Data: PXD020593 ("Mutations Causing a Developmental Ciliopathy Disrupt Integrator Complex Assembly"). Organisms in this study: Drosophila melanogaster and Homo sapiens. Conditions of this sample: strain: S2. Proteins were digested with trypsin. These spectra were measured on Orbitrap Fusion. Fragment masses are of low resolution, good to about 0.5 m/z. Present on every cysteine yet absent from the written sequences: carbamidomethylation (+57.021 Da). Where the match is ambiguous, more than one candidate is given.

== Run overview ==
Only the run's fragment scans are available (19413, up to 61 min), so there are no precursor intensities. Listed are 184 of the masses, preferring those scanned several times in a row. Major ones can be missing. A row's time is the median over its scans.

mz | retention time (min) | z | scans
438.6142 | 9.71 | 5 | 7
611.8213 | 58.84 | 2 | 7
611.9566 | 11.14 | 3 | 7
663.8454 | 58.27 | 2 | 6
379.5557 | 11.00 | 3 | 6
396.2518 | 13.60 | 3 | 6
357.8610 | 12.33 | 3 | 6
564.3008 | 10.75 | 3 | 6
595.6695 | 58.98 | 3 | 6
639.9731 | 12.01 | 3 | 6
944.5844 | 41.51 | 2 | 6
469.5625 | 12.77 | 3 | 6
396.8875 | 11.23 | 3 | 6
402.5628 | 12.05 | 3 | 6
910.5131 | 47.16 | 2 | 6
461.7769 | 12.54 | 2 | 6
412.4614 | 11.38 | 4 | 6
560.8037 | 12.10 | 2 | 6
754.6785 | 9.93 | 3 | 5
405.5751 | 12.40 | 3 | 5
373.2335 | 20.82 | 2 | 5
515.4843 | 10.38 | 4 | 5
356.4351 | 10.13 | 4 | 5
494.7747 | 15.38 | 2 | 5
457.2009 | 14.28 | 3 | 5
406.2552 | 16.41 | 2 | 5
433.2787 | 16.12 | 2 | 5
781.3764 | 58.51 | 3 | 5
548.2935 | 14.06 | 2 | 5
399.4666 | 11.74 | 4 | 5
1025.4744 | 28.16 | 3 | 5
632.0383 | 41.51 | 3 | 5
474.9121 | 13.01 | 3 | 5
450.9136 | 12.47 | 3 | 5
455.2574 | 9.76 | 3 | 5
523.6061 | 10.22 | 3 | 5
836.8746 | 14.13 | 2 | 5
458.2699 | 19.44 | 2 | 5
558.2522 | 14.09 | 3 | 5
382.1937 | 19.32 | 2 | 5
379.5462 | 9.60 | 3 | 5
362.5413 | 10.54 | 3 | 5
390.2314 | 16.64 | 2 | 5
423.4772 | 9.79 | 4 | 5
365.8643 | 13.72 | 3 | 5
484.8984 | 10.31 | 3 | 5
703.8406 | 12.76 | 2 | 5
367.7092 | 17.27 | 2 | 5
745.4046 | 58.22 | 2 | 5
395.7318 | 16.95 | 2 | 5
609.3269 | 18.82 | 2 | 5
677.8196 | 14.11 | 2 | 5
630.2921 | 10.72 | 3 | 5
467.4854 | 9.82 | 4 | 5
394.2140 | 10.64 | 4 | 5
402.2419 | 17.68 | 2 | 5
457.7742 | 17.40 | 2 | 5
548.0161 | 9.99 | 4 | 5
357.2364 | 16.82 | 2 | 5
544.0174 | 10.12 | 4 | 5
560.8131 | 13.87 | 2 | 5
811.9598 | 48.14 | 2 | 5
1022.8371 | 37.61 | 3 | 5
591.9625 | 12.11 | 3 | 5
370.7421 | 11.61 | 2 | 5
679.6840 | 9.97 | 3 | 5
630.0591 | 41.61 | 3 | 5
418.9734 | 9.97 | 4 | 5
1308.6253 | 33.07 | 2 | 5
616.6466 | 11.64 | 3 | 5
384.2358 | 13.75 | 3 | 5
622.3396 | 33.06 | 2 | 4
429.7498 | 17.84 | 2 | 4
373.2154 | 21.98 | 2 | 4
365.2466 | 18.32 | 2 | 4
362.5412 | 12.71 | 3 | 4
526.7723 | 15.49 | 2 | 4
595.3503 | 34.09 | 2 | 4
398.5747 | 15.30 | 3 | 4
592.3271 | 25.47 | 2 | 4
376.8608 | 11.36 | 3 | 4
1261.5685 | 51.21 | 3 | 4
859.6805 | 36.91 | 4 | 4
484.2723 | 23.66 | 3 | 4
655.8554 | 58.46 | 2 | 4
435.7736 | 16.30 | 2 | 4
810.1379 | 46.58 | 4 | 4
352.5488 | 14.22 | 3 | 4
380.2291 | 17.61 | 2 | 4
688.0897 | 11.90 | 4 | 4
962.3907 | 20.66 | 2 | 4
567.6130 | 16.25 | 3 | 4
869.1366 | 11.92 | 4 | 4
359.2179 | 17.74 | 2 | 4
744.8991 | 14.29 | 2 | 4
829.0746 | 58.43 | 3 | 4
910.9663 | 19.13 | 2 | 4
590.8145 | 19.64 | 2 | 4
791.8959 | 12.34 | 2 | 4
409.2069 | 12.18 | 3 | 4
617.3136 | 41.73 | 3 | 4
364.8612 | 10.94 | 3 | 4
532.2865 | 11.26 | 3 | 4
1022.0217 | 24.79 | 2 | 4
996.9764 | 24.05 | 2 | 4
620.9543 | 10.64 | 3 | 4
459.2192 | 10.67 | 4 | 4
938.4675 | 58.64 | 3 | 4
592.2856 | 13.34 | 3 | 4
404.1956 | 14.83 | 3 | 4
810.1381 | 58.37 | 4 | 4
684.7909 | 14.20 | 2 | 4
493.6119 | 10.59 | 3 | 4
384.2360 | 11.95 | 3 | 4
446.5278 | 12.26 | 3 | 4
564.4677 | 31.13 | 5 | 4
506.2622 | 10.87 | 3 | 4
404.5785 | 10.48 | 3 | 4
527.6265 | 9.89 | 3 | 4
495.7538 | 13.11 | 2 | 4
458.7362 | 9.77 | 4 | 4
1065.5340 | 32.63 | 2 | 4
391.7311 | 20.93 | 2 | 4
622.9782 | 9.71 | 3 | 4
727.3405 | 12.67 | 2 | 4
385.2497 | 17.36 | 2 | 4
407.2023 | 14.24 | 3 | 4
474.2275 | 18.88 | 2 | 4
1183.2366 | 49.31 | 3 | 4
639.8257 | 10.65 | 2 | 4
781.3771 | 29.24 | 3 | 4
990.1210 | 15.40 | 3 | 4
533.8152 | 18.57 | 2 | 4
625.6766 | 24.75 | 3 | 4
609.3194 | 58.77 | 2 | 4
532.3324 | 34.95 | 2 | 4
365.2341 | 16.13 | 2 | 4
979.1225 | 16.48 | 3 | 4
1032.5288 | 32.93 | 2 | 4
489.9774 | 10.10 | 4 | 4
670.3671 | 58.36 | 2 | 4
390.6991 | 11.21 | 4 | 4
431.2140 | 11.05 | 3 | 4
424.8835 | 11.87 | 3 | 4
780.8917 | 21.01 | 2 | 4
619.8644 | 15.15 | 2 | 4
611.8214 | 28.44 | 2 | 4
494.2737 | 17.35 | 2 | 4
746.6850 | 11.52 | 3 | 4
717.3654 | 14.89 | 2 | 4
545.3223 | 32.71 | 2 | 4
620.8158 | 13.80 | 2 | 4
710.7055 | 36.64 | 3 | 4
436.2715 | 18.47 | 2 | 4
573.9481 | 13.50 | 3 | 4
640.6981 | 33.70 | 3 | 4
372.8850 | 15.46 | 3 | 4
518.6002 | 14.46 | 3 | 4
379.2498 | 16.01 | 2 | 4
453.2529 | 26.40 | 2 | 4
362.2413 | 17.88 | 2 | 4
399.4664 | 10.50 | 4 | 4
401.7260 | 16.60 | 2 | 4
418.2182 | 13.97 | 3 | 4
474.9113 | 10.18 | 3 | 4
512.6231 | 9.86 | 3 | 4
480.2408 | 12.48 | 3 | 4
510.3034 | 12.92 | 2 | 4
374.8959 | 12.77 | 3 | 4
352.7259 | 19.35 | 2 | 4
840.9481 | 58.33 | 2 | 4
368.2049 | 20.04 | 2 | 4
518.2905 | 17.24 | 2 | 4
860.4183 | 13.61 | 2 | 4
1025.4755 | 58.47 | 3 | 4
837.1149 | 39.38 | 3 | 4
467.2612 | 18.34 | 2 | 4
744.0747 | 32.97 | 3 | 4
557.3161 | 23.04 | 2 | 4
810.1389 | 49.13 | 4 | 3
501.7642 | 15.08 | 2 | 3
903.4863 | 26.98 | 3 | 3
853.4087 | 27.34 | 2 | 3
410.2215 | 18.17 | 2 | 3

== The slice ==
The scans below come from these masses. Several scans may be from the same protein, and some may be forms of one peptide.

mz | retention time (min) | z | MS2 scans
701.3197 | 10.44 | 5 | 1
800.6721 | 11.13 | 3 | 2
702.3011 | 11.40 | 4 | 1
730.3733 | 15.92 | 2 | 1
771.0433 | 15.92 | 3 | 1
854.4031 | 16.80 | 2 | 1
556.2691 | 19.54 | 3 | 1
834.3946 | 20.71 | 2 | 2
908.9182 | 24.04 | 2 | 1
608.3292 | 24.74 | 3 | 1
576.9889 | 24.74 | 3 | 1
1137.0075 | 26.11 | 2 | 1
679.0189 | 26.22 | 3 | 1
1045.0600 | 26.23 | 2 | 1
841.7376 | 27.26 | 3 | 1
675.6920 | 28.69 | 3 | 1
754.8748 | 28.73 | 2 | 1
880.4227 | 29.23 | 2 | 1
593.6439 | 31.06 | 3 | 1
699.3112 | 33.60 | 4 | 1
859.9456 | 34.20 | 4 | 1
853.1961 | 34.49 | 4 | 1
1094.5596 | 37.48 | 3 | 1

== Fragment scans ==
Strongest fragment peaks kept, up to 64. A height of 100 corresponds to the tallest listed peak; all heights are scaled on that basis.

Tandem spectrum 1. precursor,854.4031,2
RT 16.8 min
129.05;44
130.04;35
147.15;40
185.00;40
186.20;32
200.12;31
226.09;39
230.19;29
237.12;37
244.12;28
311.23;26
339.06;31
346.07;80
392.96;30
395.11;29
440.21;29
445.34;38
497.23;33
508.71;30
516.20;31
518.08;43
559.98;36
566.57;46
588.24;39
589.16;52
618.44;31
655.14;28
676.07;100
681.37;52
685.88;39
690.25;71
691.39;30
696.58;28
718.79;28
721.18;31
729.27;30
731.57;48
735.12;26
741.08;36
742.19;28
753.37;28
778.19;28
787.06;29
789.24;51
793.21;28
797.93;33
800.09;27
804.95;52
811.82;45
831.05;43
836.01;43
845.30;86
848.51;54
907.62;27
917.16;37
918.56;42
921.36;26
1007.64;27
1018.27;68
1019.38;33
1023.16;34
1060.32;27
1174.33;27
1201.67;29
Annotation:
ion	m/z
y7	676.07
prec-H2O++	845.30
y3	346.07
b7 or y13++	690.25
y10	1018.27
y6	589.16
y8	789.24
y5	518.08
b2	185.00
y9	917.16
y10 isotope	1019.38
y8++	395.11
y14++	718.79
y15-H2O++	753.37
a3	244.12
First choice: SPSGPTYTQLSAGN[Deamidated]GNR
Match confidence: good

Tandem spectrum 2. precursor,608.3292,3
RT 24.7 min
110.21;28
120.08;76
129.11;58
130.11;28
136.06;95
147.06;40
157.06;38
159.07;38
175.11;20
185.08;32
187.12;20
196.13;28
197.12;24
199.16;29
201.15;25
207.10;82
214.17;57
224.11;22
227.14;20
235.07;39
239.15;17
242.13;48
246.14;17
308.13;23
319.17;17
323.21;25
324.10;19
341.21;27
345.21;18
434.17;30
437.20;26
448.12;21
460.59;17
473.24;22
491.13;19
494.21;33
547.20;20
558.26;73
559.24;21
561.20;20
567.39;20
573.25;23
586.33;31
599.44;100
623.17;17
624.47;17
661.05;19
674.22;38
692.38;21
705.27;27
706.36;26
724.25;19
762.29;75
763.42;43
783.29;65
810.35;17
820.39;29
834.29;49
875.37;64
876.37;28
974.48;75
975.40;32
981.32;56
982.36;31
Annotation:
ion	m/z
y10++	558.26
a2 or y1-H2O	129.11
y15++	834.29
a3	242.13
y1	147.06
b2	157.06
y5	586.33
immonium H	110.21
b4	341.21
b4-H2O	323.21
y4	473.24
b9++	448.12
y3	345.21
y2	246.14
First choice: VGIAHVMADEDVIQVVK
Match confidence: firm

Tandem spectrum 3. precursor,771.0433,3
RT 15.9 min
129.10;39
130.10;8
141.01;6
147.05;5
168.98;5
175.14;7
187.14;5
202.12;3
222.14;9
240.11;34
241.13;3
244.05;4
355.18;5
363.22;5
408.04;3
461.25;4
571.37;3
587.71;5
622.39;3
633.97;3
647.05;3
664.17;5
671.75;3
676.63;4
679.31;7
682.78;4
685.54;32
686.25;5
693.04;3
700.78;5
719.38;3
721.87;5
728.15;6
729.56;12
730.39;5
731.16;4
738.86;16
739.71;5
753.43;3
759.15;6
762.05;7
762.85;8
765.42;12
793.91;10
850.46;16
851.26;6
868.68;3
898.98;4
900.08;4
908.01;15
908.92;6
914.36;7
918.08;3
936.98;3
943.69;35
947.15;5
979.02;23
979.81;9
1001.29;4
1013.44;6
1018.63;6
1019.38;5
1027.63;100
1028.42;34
Annotation:
ion	m/z
y18++	1027.63
y16++	943.69
b2-H2O	240.11
y18+++ or y11++	685.54
y17++	979.02
y14++	850.46
y15++	908.01
y12++	729.56
prec-H2O+++	765.42
y1	175.14
b3	355.18
First choice: EKPAADLESSVLTDEERHER
Match confidence: firm

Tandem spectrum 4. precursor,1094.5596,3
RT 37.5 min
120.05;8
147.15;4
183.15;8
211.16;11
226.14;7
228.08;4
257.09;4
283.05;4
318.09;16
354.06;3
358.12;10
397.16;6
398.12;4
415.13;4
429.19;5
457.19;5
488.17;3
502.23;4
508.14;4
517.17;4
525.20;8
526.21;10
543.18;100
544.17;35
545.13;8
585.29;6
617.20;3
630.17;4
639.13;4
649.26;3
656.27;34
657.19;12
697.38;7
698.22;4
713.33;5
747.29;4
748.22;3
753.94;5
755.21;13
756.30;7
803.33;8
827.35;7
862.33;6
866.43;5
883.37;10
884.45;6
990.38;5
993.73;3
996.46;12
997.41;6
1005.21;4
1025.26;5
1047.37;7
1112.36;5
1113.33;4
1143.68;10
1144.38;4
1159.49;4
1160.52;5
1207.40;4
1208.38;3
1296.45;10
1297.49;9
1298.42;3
Annotation:
ion	m/z
y5	543.18
y5 isotope	544.17
y6	656.27
y3	318.09
y7	755.21
y9	996.46
y6 isotope	657.19
b11	1296.45
y8	883.37
b19++	1143.68
y5-NH3	526.21
b11 isotope	1297.49
immonium F	120.05
y5-H2O	525.20
b12++	697.38
b14++	827.35
y7 isotope	756.30
y9 isotope	997.41
y8 isotope	884.45
b7	862.33
y4-NH3	429.19
b9	1112.36
b13++	753.94
b8	1025.26
y8-NH3	866.43
b6	747.29
b10-H2O	1207.40
y1	147.15
y10	1159.49
b9 isotope	1113.33
b10-H2O isotope	1208.38
First choice: SDLFFHDYSLAPLFVQQNYLQVLPQGNK
Match confidence: firm

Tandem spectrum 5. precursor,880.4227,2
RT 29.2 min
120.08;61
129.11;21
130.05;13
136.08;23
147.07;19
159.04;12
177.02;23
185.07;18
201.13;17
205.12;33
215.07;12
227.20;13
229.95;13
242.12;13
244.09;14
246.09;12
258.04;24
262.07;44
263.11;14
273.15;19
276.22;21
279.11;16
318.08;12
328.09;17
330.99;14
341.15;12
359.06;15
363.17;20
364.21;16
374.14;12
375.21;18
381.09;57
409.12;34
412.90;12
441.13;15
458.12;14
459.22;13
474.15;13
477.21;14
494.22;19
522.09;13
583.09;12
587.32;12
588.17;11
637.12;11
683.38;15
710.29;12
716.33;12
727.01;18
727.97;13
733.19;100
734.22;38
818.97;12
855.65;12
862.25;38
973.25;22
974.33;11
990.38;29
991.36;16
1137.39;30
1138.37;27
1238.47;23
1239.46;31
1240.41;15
Annotation:
ion	m/z
y6	733.19
immonium F	120.08
a4	381.09
b3	262.07
y7	862.25
y6 isotope	734.22
b4	409.12
b2	205.12
y9	1137.39
y8	990.38
y9 isotope	1138.37
y2-H2O	258.04
y10	1238.47
a2	177.02
y1-H2O	129.11
y2	276.22
y1	147.07
a5	494.22
y3	375.21
y8 isotope	991.36
b3-H2O	244.09
b5	522.09
First choice: GFGFITFQEPCTVEK
Match confidence: firm

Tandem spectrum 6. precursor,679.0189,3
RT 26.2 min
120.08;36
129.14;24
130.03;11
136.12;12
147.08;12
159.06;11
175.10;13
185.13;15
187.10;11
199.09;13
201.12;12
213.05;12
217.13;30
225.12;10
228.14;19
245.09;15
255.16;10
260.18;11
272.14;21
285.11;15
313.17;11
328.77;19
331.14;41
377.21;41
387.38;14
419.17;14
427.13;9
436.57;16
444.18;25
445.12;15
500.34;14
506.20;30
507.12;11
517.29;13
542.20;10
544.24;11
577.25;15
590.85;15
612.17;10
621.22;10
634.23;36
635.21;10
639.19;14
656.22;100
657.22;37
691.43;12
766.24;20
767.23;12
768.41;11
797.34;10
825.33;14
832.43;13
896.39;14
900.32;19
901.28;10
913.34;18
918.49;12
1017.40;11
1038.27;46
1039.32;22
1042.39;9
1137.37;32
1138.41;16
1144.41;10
Annotation:
ion	m/z
y12++ or b13++	656.22
b10++	506.20
y1-H2O	129.14
y17++	900.32
b9	896.39
y1	147.08
y3++	187.10
y2	260.18
b11++	542.20
y11++	621.22
First choice: VHSGLDDATN[Deamidated]AEVHKSLIK
Match confidence: tentative
Other candidates: LLCIEIRKLGDM[Oxidation]EVSDK [speculative]
More than one peptide fits the precursor and some of the fragments.

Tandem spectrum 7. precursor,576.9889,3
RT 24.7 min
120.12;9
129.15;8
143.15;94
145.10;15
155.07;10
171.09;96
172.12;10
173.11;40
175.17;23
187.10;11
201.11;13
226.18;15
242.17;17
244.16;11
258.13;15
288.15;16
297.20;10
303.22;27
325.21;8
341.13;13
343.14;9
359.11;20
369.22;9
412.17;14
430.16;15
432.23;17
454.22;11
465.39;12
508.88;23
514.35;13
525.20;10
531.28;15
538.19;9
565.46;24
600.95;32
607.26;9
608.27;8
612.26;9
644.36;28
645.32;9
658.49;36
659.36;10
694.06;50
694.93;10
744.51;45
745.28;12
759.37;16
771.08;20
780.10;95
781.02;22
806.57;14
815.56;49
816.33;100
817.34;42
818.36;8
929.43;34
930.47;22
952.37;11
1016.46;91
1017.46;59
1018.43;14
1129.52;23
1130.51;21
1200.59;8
Annotation:
ion	m/z
y7	816.33
b2	171.09
y15++	780.10
a2	143.15
y9	1016.46
y9 isotope	1017.46
y13++	694.06
y16++	815.56
y14++	744.51
y7 isotope	817.34
y12++	658.49
y8	929.43
y11++	600.95
y5	644.36
y2	303.22
y10++	565.46
y1	175.17
y9++	508.88
y10	1129.52
y8 isotope	930.47
y10 isotope	1130.51
y3	432.23
b3	242.17
y6	759.37
y4	531.28
y8++	465.39
y5 isotope	645.32
b4	343.14
b4-H2O	325.21
y11	1200.59
First choice: VAATADALSLGDLVEKR
Match confidence: firm

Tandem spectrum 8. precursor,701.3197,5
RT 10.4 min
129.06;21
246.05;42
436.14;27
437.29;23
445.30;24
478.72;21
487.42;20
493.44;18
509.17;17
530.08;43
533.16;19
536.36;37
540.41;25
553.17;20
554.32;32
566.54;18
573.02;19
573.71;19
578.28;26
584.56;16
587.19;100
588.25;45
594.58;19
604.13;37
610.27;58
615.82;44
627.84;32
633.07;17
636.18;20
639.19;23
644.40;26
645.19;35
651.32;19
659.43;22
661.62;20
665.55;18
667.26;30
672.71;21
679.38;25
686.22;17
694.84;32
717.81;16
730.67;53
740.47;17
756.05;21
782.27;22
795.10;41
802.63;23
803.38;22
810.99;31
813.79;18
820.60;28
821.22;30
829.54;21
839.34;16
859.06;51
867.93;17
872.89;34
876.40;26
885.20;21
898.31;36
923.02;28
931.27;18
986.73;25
Annotation: none
First choice: no reliable match

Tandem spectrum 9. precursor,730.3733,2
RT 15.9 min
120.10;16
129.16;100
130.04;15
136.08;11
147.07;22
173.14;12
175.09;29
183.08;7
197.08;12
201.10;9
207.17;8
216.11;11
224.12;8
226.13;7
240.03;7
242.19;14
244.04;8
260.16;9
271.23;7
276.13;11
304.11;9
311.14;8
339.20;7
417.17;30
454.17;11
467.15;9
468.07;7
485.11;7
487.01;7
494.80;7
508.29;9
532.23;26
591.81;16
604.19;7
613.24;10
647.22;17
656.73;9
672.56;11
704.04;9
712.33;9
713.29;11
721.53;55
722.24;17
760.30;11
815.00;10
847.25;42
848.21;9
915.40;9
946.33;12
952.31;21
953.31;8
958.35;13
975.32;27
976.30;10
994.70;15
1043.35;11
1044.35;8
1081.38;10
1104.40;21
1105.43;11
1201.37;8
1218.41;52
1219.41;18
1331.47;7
Annotation:
ion	m/z
prec-H2O++	721.53
y10	1218.41
y7	847.25
y3	417.17
y1	175.09
y8	975.32
y4	532.23
y9	1104.40
y10 isotope	1219.41
y5	647.22
b2	242.19
y8-NH3	958.35
y9 isotope	1105.43
y6	760.30
b9	1043.35
b5	613.24
y8 isotope	976.30
y7 isotope	848.21
y2	304.11
b4-H2O	467.15
b2-H2O	224.12
b9 isotope	1044.35
y11	1331.47
b3-NH3	339.20
b4	485.11
First choice: KINEQSLDDLER
Match confidence: firm

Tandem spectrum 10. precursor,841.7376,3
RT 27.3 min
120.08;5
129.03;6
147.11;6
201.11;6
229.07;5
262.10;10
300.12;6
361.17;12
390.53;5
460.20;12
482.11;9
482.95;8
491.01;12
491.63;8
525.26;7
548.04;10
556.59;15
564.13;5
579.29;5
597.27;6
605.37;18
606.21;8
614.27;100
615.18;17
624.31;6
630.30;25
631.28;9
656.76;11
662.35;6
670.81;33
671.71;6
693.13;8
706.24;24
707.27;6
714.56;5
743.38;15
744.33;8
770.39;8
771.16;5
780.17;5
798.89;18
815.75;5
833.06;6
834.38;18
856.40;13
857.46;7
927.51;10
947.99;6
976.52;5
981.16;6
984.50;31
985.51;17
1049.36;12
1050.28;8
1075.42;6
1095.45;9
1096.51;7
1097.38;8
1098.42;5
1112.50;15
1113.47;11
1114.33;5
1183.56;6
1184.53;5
Annotation:
ion	m/z
b10++	614.27
b11++	670.81
y10	984.50
y6	630.30
b12++ or y14++	706.24
b15++	834.38
b14++	798.89
y10 isotope	985.51
y7	743.38
y11	1112.50
y8	856.40
y3	361.17
y4	460.20
b8++	491.01
y2	262.10
y9	927.51
y6 isotope	631.28
b5	693.13
y7 isotope	744.33
b13++	770.39
y8 isotope	857.46
b8	981.16
y1-H2O	129.03
y1	147.11
y12	1183.56
b6	780.17
b4	564.13
b6++	390.53
First choice: HCHEESSNMDLAQGALLGLVVDK
Match confidence: firm

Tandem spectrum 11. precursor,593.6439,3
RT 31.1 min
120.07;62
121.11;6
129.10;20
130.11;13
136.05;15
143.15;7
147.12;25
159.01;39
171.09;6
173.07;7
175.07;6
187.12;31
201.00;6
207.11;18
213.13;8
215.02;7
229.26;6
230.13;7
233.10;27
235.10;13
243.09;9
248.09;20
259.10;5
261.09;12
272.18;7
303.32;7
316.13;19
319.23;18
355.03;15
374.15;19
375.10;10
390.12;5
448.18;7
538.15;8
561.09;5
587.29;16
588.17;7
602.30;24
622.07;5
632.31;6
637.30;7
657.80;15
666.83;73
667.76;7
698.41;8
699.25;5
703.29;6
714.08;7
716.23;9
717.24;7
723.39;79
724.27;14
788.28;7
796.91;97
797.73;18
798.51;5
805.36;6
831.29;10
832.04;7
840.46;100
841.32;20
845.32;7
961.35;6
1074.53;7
Annotation:
ion	m/z
y14++	840.46
y13++	796.91
y12++	723.39
y11++ or b11++	666.83
immonium F	120.07
a2	159.01
b2	187.12
y1	147.12
y10++	602.30
y2	248.09
y1-H2O	129.10
b3-H2O	316.13
y3	319.23
y9++	538.15
y2-H2O	230.13
y4	448.18
y9	1074.53
y8	961.35
First choice: VSFIEELDRELEATK
Match confidence: firm

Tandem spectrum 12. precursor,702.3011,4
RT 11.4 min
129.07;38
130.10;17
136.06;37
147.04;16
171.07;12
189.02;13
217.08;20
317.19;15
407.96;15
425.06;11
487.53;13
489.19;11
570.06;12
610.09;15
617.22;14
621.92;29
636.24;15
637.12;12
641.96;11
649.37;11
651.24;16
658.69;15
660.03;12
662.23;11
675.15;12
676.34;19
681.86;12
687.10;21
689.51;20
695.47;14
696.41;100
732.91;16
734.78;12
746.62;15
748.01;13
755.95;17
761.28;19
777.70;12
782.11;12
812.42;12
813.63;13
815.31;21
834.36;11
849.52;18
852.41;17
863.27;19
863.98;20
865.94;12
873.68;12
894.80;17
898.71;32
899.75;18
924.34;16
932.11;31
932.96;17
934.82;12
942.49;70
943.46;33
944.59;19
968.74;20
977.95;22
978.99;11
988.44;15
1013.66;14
Annotation:
ion	m/z
y16++	942.49
y1-H2O	129.07
immonium Y	136.06
y15++	898.71
y17++	977.95
b2	217.08
y12++	755.95
b8	852.41
y1	147.04
b5	610.09
y18++	1013.66
a2	189.02
y3	425.06
b8-H2O	834.36
First choice: TDYTEGNAASATNTNTHETCNKYDK
Match confidence: firm

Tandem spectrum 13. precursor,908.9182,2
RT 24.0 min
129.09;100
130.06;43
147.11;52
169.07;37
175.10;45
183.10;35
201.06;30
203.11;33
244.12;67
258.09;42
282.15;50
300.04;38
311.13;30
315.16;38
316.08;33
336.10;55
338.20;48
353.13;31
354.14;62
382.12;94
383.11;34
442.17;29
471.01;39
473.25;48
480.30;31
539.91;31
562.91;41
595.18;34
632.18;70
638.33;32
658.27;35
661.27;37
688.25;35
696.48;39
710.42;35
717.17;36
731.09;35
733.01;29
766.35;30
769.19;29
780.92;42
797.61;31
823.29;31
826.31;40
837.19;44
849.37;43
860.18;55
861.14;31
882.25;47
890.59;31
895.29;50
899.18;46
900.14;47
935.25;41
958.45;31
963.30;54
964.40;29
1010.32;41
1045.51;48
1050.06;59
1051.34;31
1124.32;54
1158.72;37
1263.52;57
Annotation:
ion	m/z
y1-H2O	129.09
y2	244.12
y3-H2O	354.14
y1	147.11
y8	895.29
b3-H2O	282.15
y4	473.25
prec-H2O++	900.14
y10++	562.91
y9	1010.32
b3	300.04
y6	661.27
b2-H2O	183.10
b2	201.06
First choice: LSVMMMNDAYSTTQPK
Match confidence: firm

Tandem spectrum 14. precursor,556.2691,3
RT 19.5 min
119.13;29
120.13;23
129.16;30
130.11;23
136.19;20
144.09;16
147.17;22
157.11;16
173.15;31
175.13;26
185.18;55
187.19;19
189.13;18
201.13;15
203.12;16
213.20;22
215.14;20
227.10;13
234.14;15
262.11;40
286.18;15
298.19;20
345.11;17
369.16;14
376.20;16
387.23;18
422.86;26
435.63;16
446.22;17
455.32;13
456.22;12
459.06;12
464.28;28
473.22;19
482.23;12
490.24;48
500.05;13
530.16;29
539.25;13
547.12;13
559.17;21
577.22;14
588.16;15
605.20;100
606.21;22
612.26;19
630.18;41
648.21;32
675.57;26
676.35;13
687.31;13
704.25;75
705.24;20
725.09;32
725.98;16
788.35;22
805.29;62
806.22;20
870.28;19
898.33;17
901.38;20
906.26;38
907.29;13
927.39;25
Annotation:
ion	m/z
y5	605.20
y6	704.25
y7	805.29
y4	490.24
b6-H2O	630.18
y2	262.11
y8	906.26
b6	648.21
y1-H2O	129.16
b4	464.28
b8-H2O++	422.86
y5 isotope	606.21
y1	147.17
b5-H2O	559.17
y6 isotope	705.24
y7 isotope	806.22
y4-NH3 or b9-H2O++	473.22
b3-H2O	345.11
b4-H2O	446.22
y3	376.20
a2	234.14
y5-NH3	588.16
b5	577.22
y8 isotope	907.29
b9++	482.23
First choice: TCTTLALTTVDNNDK
Match confidence: firm

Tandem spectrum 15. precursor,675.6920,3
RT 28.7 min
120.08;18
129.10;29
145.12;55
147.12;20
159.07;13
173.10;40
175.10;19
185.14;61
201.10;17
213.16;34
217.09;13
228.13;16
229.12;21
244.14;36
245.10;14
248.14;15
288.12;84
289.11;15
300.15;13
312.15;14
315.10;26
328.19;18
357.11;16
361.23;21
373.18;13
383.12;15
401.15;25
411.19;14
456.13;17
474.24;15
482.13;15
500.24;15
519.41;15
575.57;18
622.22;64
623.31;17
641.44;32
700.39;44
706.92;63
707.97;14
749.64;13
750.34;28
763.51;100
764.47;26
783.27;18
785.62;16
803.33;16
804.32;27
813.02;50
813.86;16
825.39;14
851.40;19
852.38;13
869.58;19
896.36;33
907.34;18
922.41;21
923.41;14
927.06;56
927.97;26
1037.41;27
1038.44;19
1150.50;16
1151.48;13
Annotation:
ion	m/z
y13++	763.51
b3	288.12
y5	622.22
y12++	706.92
y16++	927.06
a2	145.12
y14++	813.02
b2	173.10
y11++	641.44
y6	750.34
y9	1037.41
b4	401.15
y8	922.41
y9 isotope	1038.44
y15++	869.58
y1	175.10
y7	851.40
y5 isotope	623.31
y10	1150.50
b4-H2O	383.12
b5-H2O	482.13
b5	500.24
y9++	519.41
y8 isotope	923.41
y3	411.19
y2	312.15
y10 isotope	1151.48
y7 isotope	852.38
First choice: TADLVLMMLDATKPNVHR
Match confidence: firm

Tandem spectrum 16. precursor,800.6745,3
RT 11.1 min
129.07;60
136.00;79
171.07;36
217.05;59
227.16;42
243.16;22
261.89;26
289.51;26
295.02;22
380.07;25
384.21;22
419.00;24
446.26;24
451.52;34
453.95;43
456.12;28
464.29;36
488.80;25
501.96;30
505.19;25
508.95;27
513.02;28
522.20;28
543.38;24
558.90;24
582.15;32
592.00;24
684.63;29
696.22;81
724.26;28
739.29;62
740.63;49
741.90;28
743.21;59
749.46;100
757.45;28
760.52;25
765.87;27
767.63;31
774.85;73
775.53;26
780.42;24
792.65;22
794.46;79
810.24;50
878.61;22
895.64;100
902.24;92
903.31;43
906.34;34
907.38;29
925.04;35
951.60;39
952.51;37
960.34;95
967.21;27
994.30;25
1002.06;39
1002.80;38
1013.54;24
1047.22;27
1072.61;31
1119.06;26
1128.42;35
Against scan 12, this peptide measures about 406.17 Da lighter. Recurring here: scan 12's b2. Shifted by that mass, divided by the ion's charge: that scan's y16++ to 739.29 (y13++ here), y17++ to 774.85 (y14++ here), y18++ to 810.24 (y15++ here).
Annotation:
ion	m/z
y17++	895.64
y18++	960.34
y12++	696.22
immonium Y	136.00
y14++	774.85
y13++	739.29
y1-H2O	129.07
b2	217.05
y15++	810.24
y12+++	464.29
y4	522.20
y14-H2O++	765.87
y4++	261.89
b3	380.07
y4-NH3	505.19
y2-H2O	243.16
First choice: TDYTEGNAASATNTNTHETCNK
Match confidence: good

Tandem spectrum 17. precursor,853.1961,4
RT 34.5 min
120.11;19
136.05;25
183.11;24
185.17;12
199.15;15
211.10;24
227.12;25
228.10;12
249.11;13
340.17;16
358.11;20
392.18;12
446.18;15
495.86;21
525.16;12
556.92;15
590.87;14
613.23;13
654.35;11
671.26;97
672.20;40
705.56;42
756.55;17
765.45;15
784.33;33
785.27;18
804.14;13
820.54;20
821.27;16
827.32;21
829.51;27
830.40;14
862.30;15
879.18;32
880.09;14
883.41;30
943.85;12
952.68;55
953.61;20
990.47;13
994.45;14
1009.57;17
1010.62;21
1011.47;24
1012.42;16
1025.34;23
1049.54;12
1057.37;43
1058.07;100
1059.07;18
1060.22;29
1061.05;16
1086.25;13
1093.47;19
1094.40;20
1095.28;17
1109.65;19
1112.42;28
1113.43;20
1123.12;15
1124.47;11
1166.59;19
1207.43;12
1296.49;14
Against scan 4, this peptide measures about 128.10 Da heavier. Recurring here: that scan's b7, b8, b9, b11 and b14++. Shifted by that mass: scan 4's y3 to 446.18 (y4 here), y5 to 671.26 (y6 here), y6 to 784.33 (y7 here), y7 to 883.41 (y8 here), y8 to 1011.47 (y9 here).
Annotation:
ion	m/z
y18++	1058.07
y6	671.26
y16++	952.68
y18+++	705.56
y6 isotope	672.20
y7	784.33
y15++	879.18
y8	883.41
b9	1112.42
y14++	829.51
immonium Y	136.05
y9	1011.47
b8	1025.34
b14++	827.32
b9 isotope	1113.43
b9-H2O	1094.40
y19++	1093.47
immonium F	120.11
y7 isotope	785.27
b9-H2O isotope	1095.28
y9 isotope	1012.42
b9++	556.92
y13++	765.45
b7	862.30
y4	446.18
b11	1296.49
y9-NH3	994.45
b10++	613.23
b10-H2O	1207.43
y10	1124.47
First choice: SDLFFHDYSLAPLFVQQNYLQVLPQGNKK
Match confidence: firm

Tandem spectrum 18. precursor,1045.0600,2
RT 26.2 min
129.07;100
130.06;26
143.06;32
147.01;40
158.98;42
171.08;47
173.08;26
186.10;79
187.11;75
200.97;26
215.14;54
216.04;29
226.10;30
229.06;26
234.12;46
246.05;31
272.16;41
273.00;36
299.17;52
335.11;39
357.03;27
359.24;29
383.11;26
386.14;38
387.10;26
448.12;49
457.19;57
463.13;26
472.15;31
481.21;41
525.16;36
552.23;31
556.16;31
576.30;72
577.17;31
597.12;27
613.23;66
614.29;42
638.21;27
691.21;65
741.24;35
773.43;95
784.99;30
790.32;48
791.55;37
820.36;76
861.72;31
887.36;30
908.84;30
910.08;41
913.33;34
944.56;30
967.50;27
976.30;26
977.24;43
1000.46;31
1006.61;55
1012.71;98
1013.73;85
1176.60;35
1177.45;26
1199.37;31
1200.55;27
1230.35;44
Annotation:
ion	m/z
y1-H2O	129.07
y6	576.30
y7	691.21
y4	448.12
y8	790.32
y2	234.12
b5-H2O	481.21
y1	147.01
y3	335.11
b4	386.14
y12	1176.60
b9	913.33
b6-H2O	552.23
b10	1000.46
y6 isotope	577.17
b2	200.97
y12 isotope	1177.45
y10	976.30
a2	173.08
First choice: LSGQLASQQSLSVVDGALTSK
Match confidence: firm

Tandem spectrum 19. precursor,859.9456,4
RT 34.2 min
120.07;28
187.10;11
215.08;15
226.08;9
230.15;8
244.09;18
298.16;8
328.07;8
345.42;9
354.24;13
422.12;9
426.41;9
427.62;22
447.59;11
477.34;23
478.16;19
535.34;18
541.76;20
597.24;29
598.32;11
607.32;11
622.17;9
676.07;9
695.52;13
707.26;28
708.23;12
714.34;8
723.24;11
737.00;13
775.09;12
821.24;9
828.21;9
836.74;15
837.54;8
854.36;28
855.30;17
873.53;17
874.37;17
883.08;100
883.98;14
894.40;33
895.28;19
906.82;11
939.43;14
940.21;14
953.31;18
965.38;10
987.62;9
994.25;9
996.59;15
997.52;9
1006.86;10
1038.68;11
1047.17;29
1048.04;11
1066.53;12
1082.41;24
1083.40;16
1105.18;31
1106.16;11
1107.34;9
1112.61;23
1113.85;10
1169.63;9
Annotation:
ion	m/z
y17++	883.08
y8	894.40
y5	597.24
y20++	1047.17
immonium F	120.07
b7	707.26
b8	854.36
b10	1082.41
y21++	1112.61
b9++	477.34
b8++	427.62
b10++	541.76
y8 isotope	895.28
y2	244.09
b8 isotope	855.30
b10 isotope	1083.40
y19++	996.59
y18++	939.43
b7++ or y3-H2O	354.24
y10	1066.53
b7 isotope	708.23
b11++	607.32
b13++	723.24
y5 isotope	598.32
y9	965.38
y2-H2O	226.08
First choice: HAGVLTQFVEMMTNLPLNTTTATAPAEPQKPK
Match confidence: firm

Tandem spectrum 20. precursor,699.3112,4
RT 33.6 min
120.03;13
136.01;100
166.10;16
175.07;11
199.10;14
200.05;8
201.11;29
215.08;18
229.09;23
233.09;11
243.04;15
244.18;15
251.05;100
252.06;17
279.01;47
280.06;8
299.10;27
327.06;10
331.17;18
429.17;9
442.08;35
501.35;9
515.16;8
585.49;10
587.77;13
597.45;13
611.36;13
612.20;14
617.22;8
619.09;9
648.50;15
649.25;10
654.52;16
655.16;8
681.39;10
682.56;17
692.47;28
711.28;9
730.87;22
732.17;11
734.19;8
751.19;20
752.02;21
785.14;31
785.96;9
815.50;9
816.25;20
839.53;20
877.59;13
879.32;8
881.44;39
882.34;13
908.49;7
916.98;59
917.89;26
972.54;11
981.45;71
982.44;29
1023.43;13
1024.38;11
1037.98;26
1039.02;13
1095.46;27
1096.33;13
Annotation:
ion	m/z
a2	251.05
immonium Y	136.01
y16++	981.45
y15++	916.98
b2	279.01
y14++	881.44
b3	442.08
y19+++	785.14
y18++ or b18++	1095.46
y18+++	730.87
y12++	751.19
y20+++	839.53
y2	331.17
y2++	166.10
immonium F	120.03
y1	175.07
y3-NH3	429.17
y12+++	501.35
y10-H2O++	617.22
First choice: DYYYDIEAMEHLQAFIADCDRR
Match confidence: firm

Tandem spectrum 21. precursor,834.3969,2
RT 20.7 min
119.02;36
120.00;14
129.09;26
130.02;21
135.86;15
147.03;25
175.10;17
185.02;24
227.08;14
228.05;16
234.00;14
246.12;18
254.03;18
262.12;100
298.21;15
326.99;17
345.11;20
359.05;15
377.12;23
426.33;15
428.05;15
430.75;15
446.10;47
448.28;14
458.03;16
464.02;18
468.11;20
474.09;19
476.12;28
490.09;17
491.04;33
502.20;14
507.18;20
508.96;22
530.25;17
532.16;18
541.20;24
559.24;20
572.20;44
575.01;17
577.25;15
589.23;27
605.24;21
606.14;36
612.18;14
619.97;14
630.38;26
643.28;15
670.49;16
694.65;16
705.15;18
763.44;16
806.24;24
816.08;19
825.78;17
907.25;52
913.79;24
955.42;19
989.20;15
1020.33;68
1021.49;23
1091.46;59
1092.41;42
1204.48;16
Compared with scan 14, the neutral mass is about 0.99 Da heavier. Recurring here: that scan's b4, b5, y1 and y2.
Annotation:
ion	m/z
y2	262.12
y9	1020.33
y10	1091.46
y8	907.25
b4-H2O	446.10
y10 isotope	1092.41
y5	606.14
y4	491.04
y1-H2O	129.09
y1	147.03
y7	806.24
y3	377.12
y9 isotope	1021.49
b5-H2O	559.24
b3-H2O	345.11
y4-NH3	474.09
b4	464.02
y6	705.15
y11	1204.48
y3-H2O	359.05
b5	577.25
a2	234.00
First choice: TCTTLALTTVDNN[Deamidated]DK
Match confidence: good

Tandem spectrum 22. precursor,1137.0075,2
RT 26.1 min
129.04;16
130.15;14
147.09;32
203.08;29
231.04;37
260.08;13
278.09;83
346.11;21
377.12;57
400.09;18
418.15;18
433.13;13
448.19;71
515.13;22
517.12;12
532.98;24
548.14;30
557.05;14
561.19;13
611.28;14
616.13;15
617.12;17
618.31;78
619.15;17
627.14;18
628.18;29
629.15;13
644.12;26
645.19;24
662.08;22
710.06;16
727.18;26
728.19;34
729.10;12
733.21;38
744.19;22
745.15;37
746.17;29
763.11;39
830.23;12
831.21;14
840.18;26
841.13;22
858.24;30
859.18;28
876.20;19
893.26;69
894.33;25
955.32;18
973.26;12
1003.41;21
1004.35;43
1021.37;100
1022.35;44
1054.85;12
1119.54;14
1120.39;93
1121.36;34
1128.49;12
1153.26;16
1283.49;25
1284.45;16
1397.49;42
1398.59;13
Annotation:
ion	m/z
y9	1021.37
y10	1120.39
y2	278.09
y6	618.31
y4	448.19
y8	893.26
y3	377.12
y9 isotope	1022.35
y9-NH3	1004.35
y12	1397.49
b7	763.11
y7	733.21
b7-H2O	745.15
b2	231.04
y10 isotope	1121.36
y1	147.09
b5	548.14
b8-H2O	858.24
a2	203.08
b6-H2O	644.12
y8 isotope	894.33
y11	1283.49
b6	662.08
b3	346.11
y9-H2O	1003.41
b8	876.20
y6 isotope	619.15
b10	1153.26
y1-H2O	129.04
y11 isotope	1284.45
b4	433.13
y2-H2O	260.08
y5	561.19
y12 isotope	1398.59
b9-NH3	973.26
First choice: TEDSDNTINYVQCDGLAVMK
Match confidence: firm

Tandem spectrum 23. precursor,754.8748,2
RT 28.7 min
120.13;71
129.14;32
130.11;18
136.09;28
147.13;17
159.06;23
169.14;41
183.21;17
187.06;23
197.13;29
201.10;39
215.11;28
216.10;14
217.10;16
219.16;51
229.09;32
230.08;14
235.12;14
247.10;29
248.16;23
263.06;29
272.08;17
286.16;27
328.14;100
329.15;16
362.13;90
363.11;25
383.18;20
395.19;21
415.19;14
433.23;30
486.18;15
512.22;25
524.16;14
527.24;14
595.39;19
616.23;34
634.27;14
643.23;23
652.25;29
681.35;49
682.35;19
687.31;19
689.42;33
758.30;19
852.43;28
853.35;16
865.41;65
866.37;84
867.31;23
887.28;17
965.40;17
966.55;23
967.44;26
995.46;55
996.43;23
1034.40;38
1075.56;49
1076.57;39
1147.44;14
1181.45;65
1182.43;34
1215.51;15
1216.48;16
Annotation:
ion	m/z
b3	328.14
y8	866.37
immonium F	120.13
y10	1181.45
y9	995.46
a2	201.10
y10 isotope	1182.43
y12++	689.42
b2	229.09
y1-H2O	129.14
y6	652.25
b9-H2O	967.44
b5	643.23
immonium W	159.06
y9 isotope	996.43
y8 isotope	867.31
y3	395.19
y5	595.39
y1	147.13
a4	486.18
y6-H2O	634.27
y4	524.16
First choice: MPVWEITGAEFTK
Match confidence: firm

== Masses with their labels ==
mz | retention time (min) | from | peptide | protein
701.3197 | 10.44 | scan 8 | not assigned | -
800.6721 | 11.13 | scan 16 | TDYTEGNAASATNTNTHETCNK | Yeti
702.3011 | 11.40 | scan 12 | TDYTEGNAASATNTNTHETCNKYDK | Yeti
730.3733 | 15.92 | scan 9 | KINEQSLDDLER | RE23139p1 (Q9VEC8)
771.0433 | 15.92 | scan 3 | EKPAADLESSVLTDEERHER | Gnf1
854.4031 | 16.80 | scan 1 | SPSGPTYTQLSAGN[Deamidated]GNR | tgo
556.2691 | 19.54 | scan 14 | TCTTLALTTVDNNDK | RpL7A
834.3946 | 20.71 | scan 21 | TCTTLALTTVDNN[Deamidated]DK | RpL7A
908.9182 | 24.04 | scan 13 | LSVMMMNDAYSTTQPK | gfzf
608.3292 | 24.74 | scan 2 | VGIAHVMADEDVIQVVK | AT06125p (Q9VDV2)
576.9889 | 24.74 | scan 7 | VAATADALSLGDLVEKR | Gnf1
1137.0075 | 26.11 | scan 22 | TEDSDNTINYVQCDGLAVMK | eIF3h
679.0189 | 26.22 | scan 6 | VHSGLDDATN[Deamidated]AEVHKSLIK (only a guess) | DNAlig3, if the peptide is right
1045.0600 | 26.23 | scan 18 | LSGQLASQQSLSVVDGALTSK | Camp
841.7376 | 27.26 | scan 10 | HCHEESSNMDLAQGALLGLVVDK | eIF3h
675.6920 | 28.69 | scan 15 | TADLVLMMLDATKPNVHR | AT06125p (Q9VDV2)
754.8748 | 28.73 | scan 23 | MPVWEITGAEFTK | DNAlig3
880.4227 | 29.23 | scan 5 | GFGFITFQEPCTVEK | msi
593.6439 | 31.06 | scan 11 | VSFIEELDRELEATK | Spc25
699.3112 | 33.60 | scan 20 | DYYYDIEAMEHLQAFIADCDRR | Alsin2
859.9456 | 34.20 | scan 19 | HAGVLTQFVEMMTNLPLNTTTATAPAEPQKPK | ref(2)P
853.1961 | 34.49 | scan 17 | SDLFFHDYSLAPLFVQQNYLQVLPQGNKK | Gnf1
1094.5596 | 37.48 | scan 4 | SDLFFHDYSLAPLFVQQNYLQVLPQGNK | Gnf1

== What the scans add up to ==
- Scans 2 and 15: 2 peptides of AT06125p (Dmel\CG6195, Q9VDV2). These scans cover residues 138-155 and 346-362 of its 363 residues.
- Scans 3, 4, 7 and 17: 4 peptides of Replication factor C subunit 1 (Gnf1, P35600). These scans cover residues 185-204, 701-729 and 735-751 of its 986 residues.
- Scans 10 and 22: 2 peptides of Eukaryotic translation initiation factor 3 subunit H (eIF3h, Q9U9Q4). These scans cover residues 12-31 and 35-57 of its 338 residues.
- Scans 12 and 16: 2 peptides of Craniofacial development protein 1 (Yeti, Q8SXI2). These scans cover residues 107-131 of its 241 residues.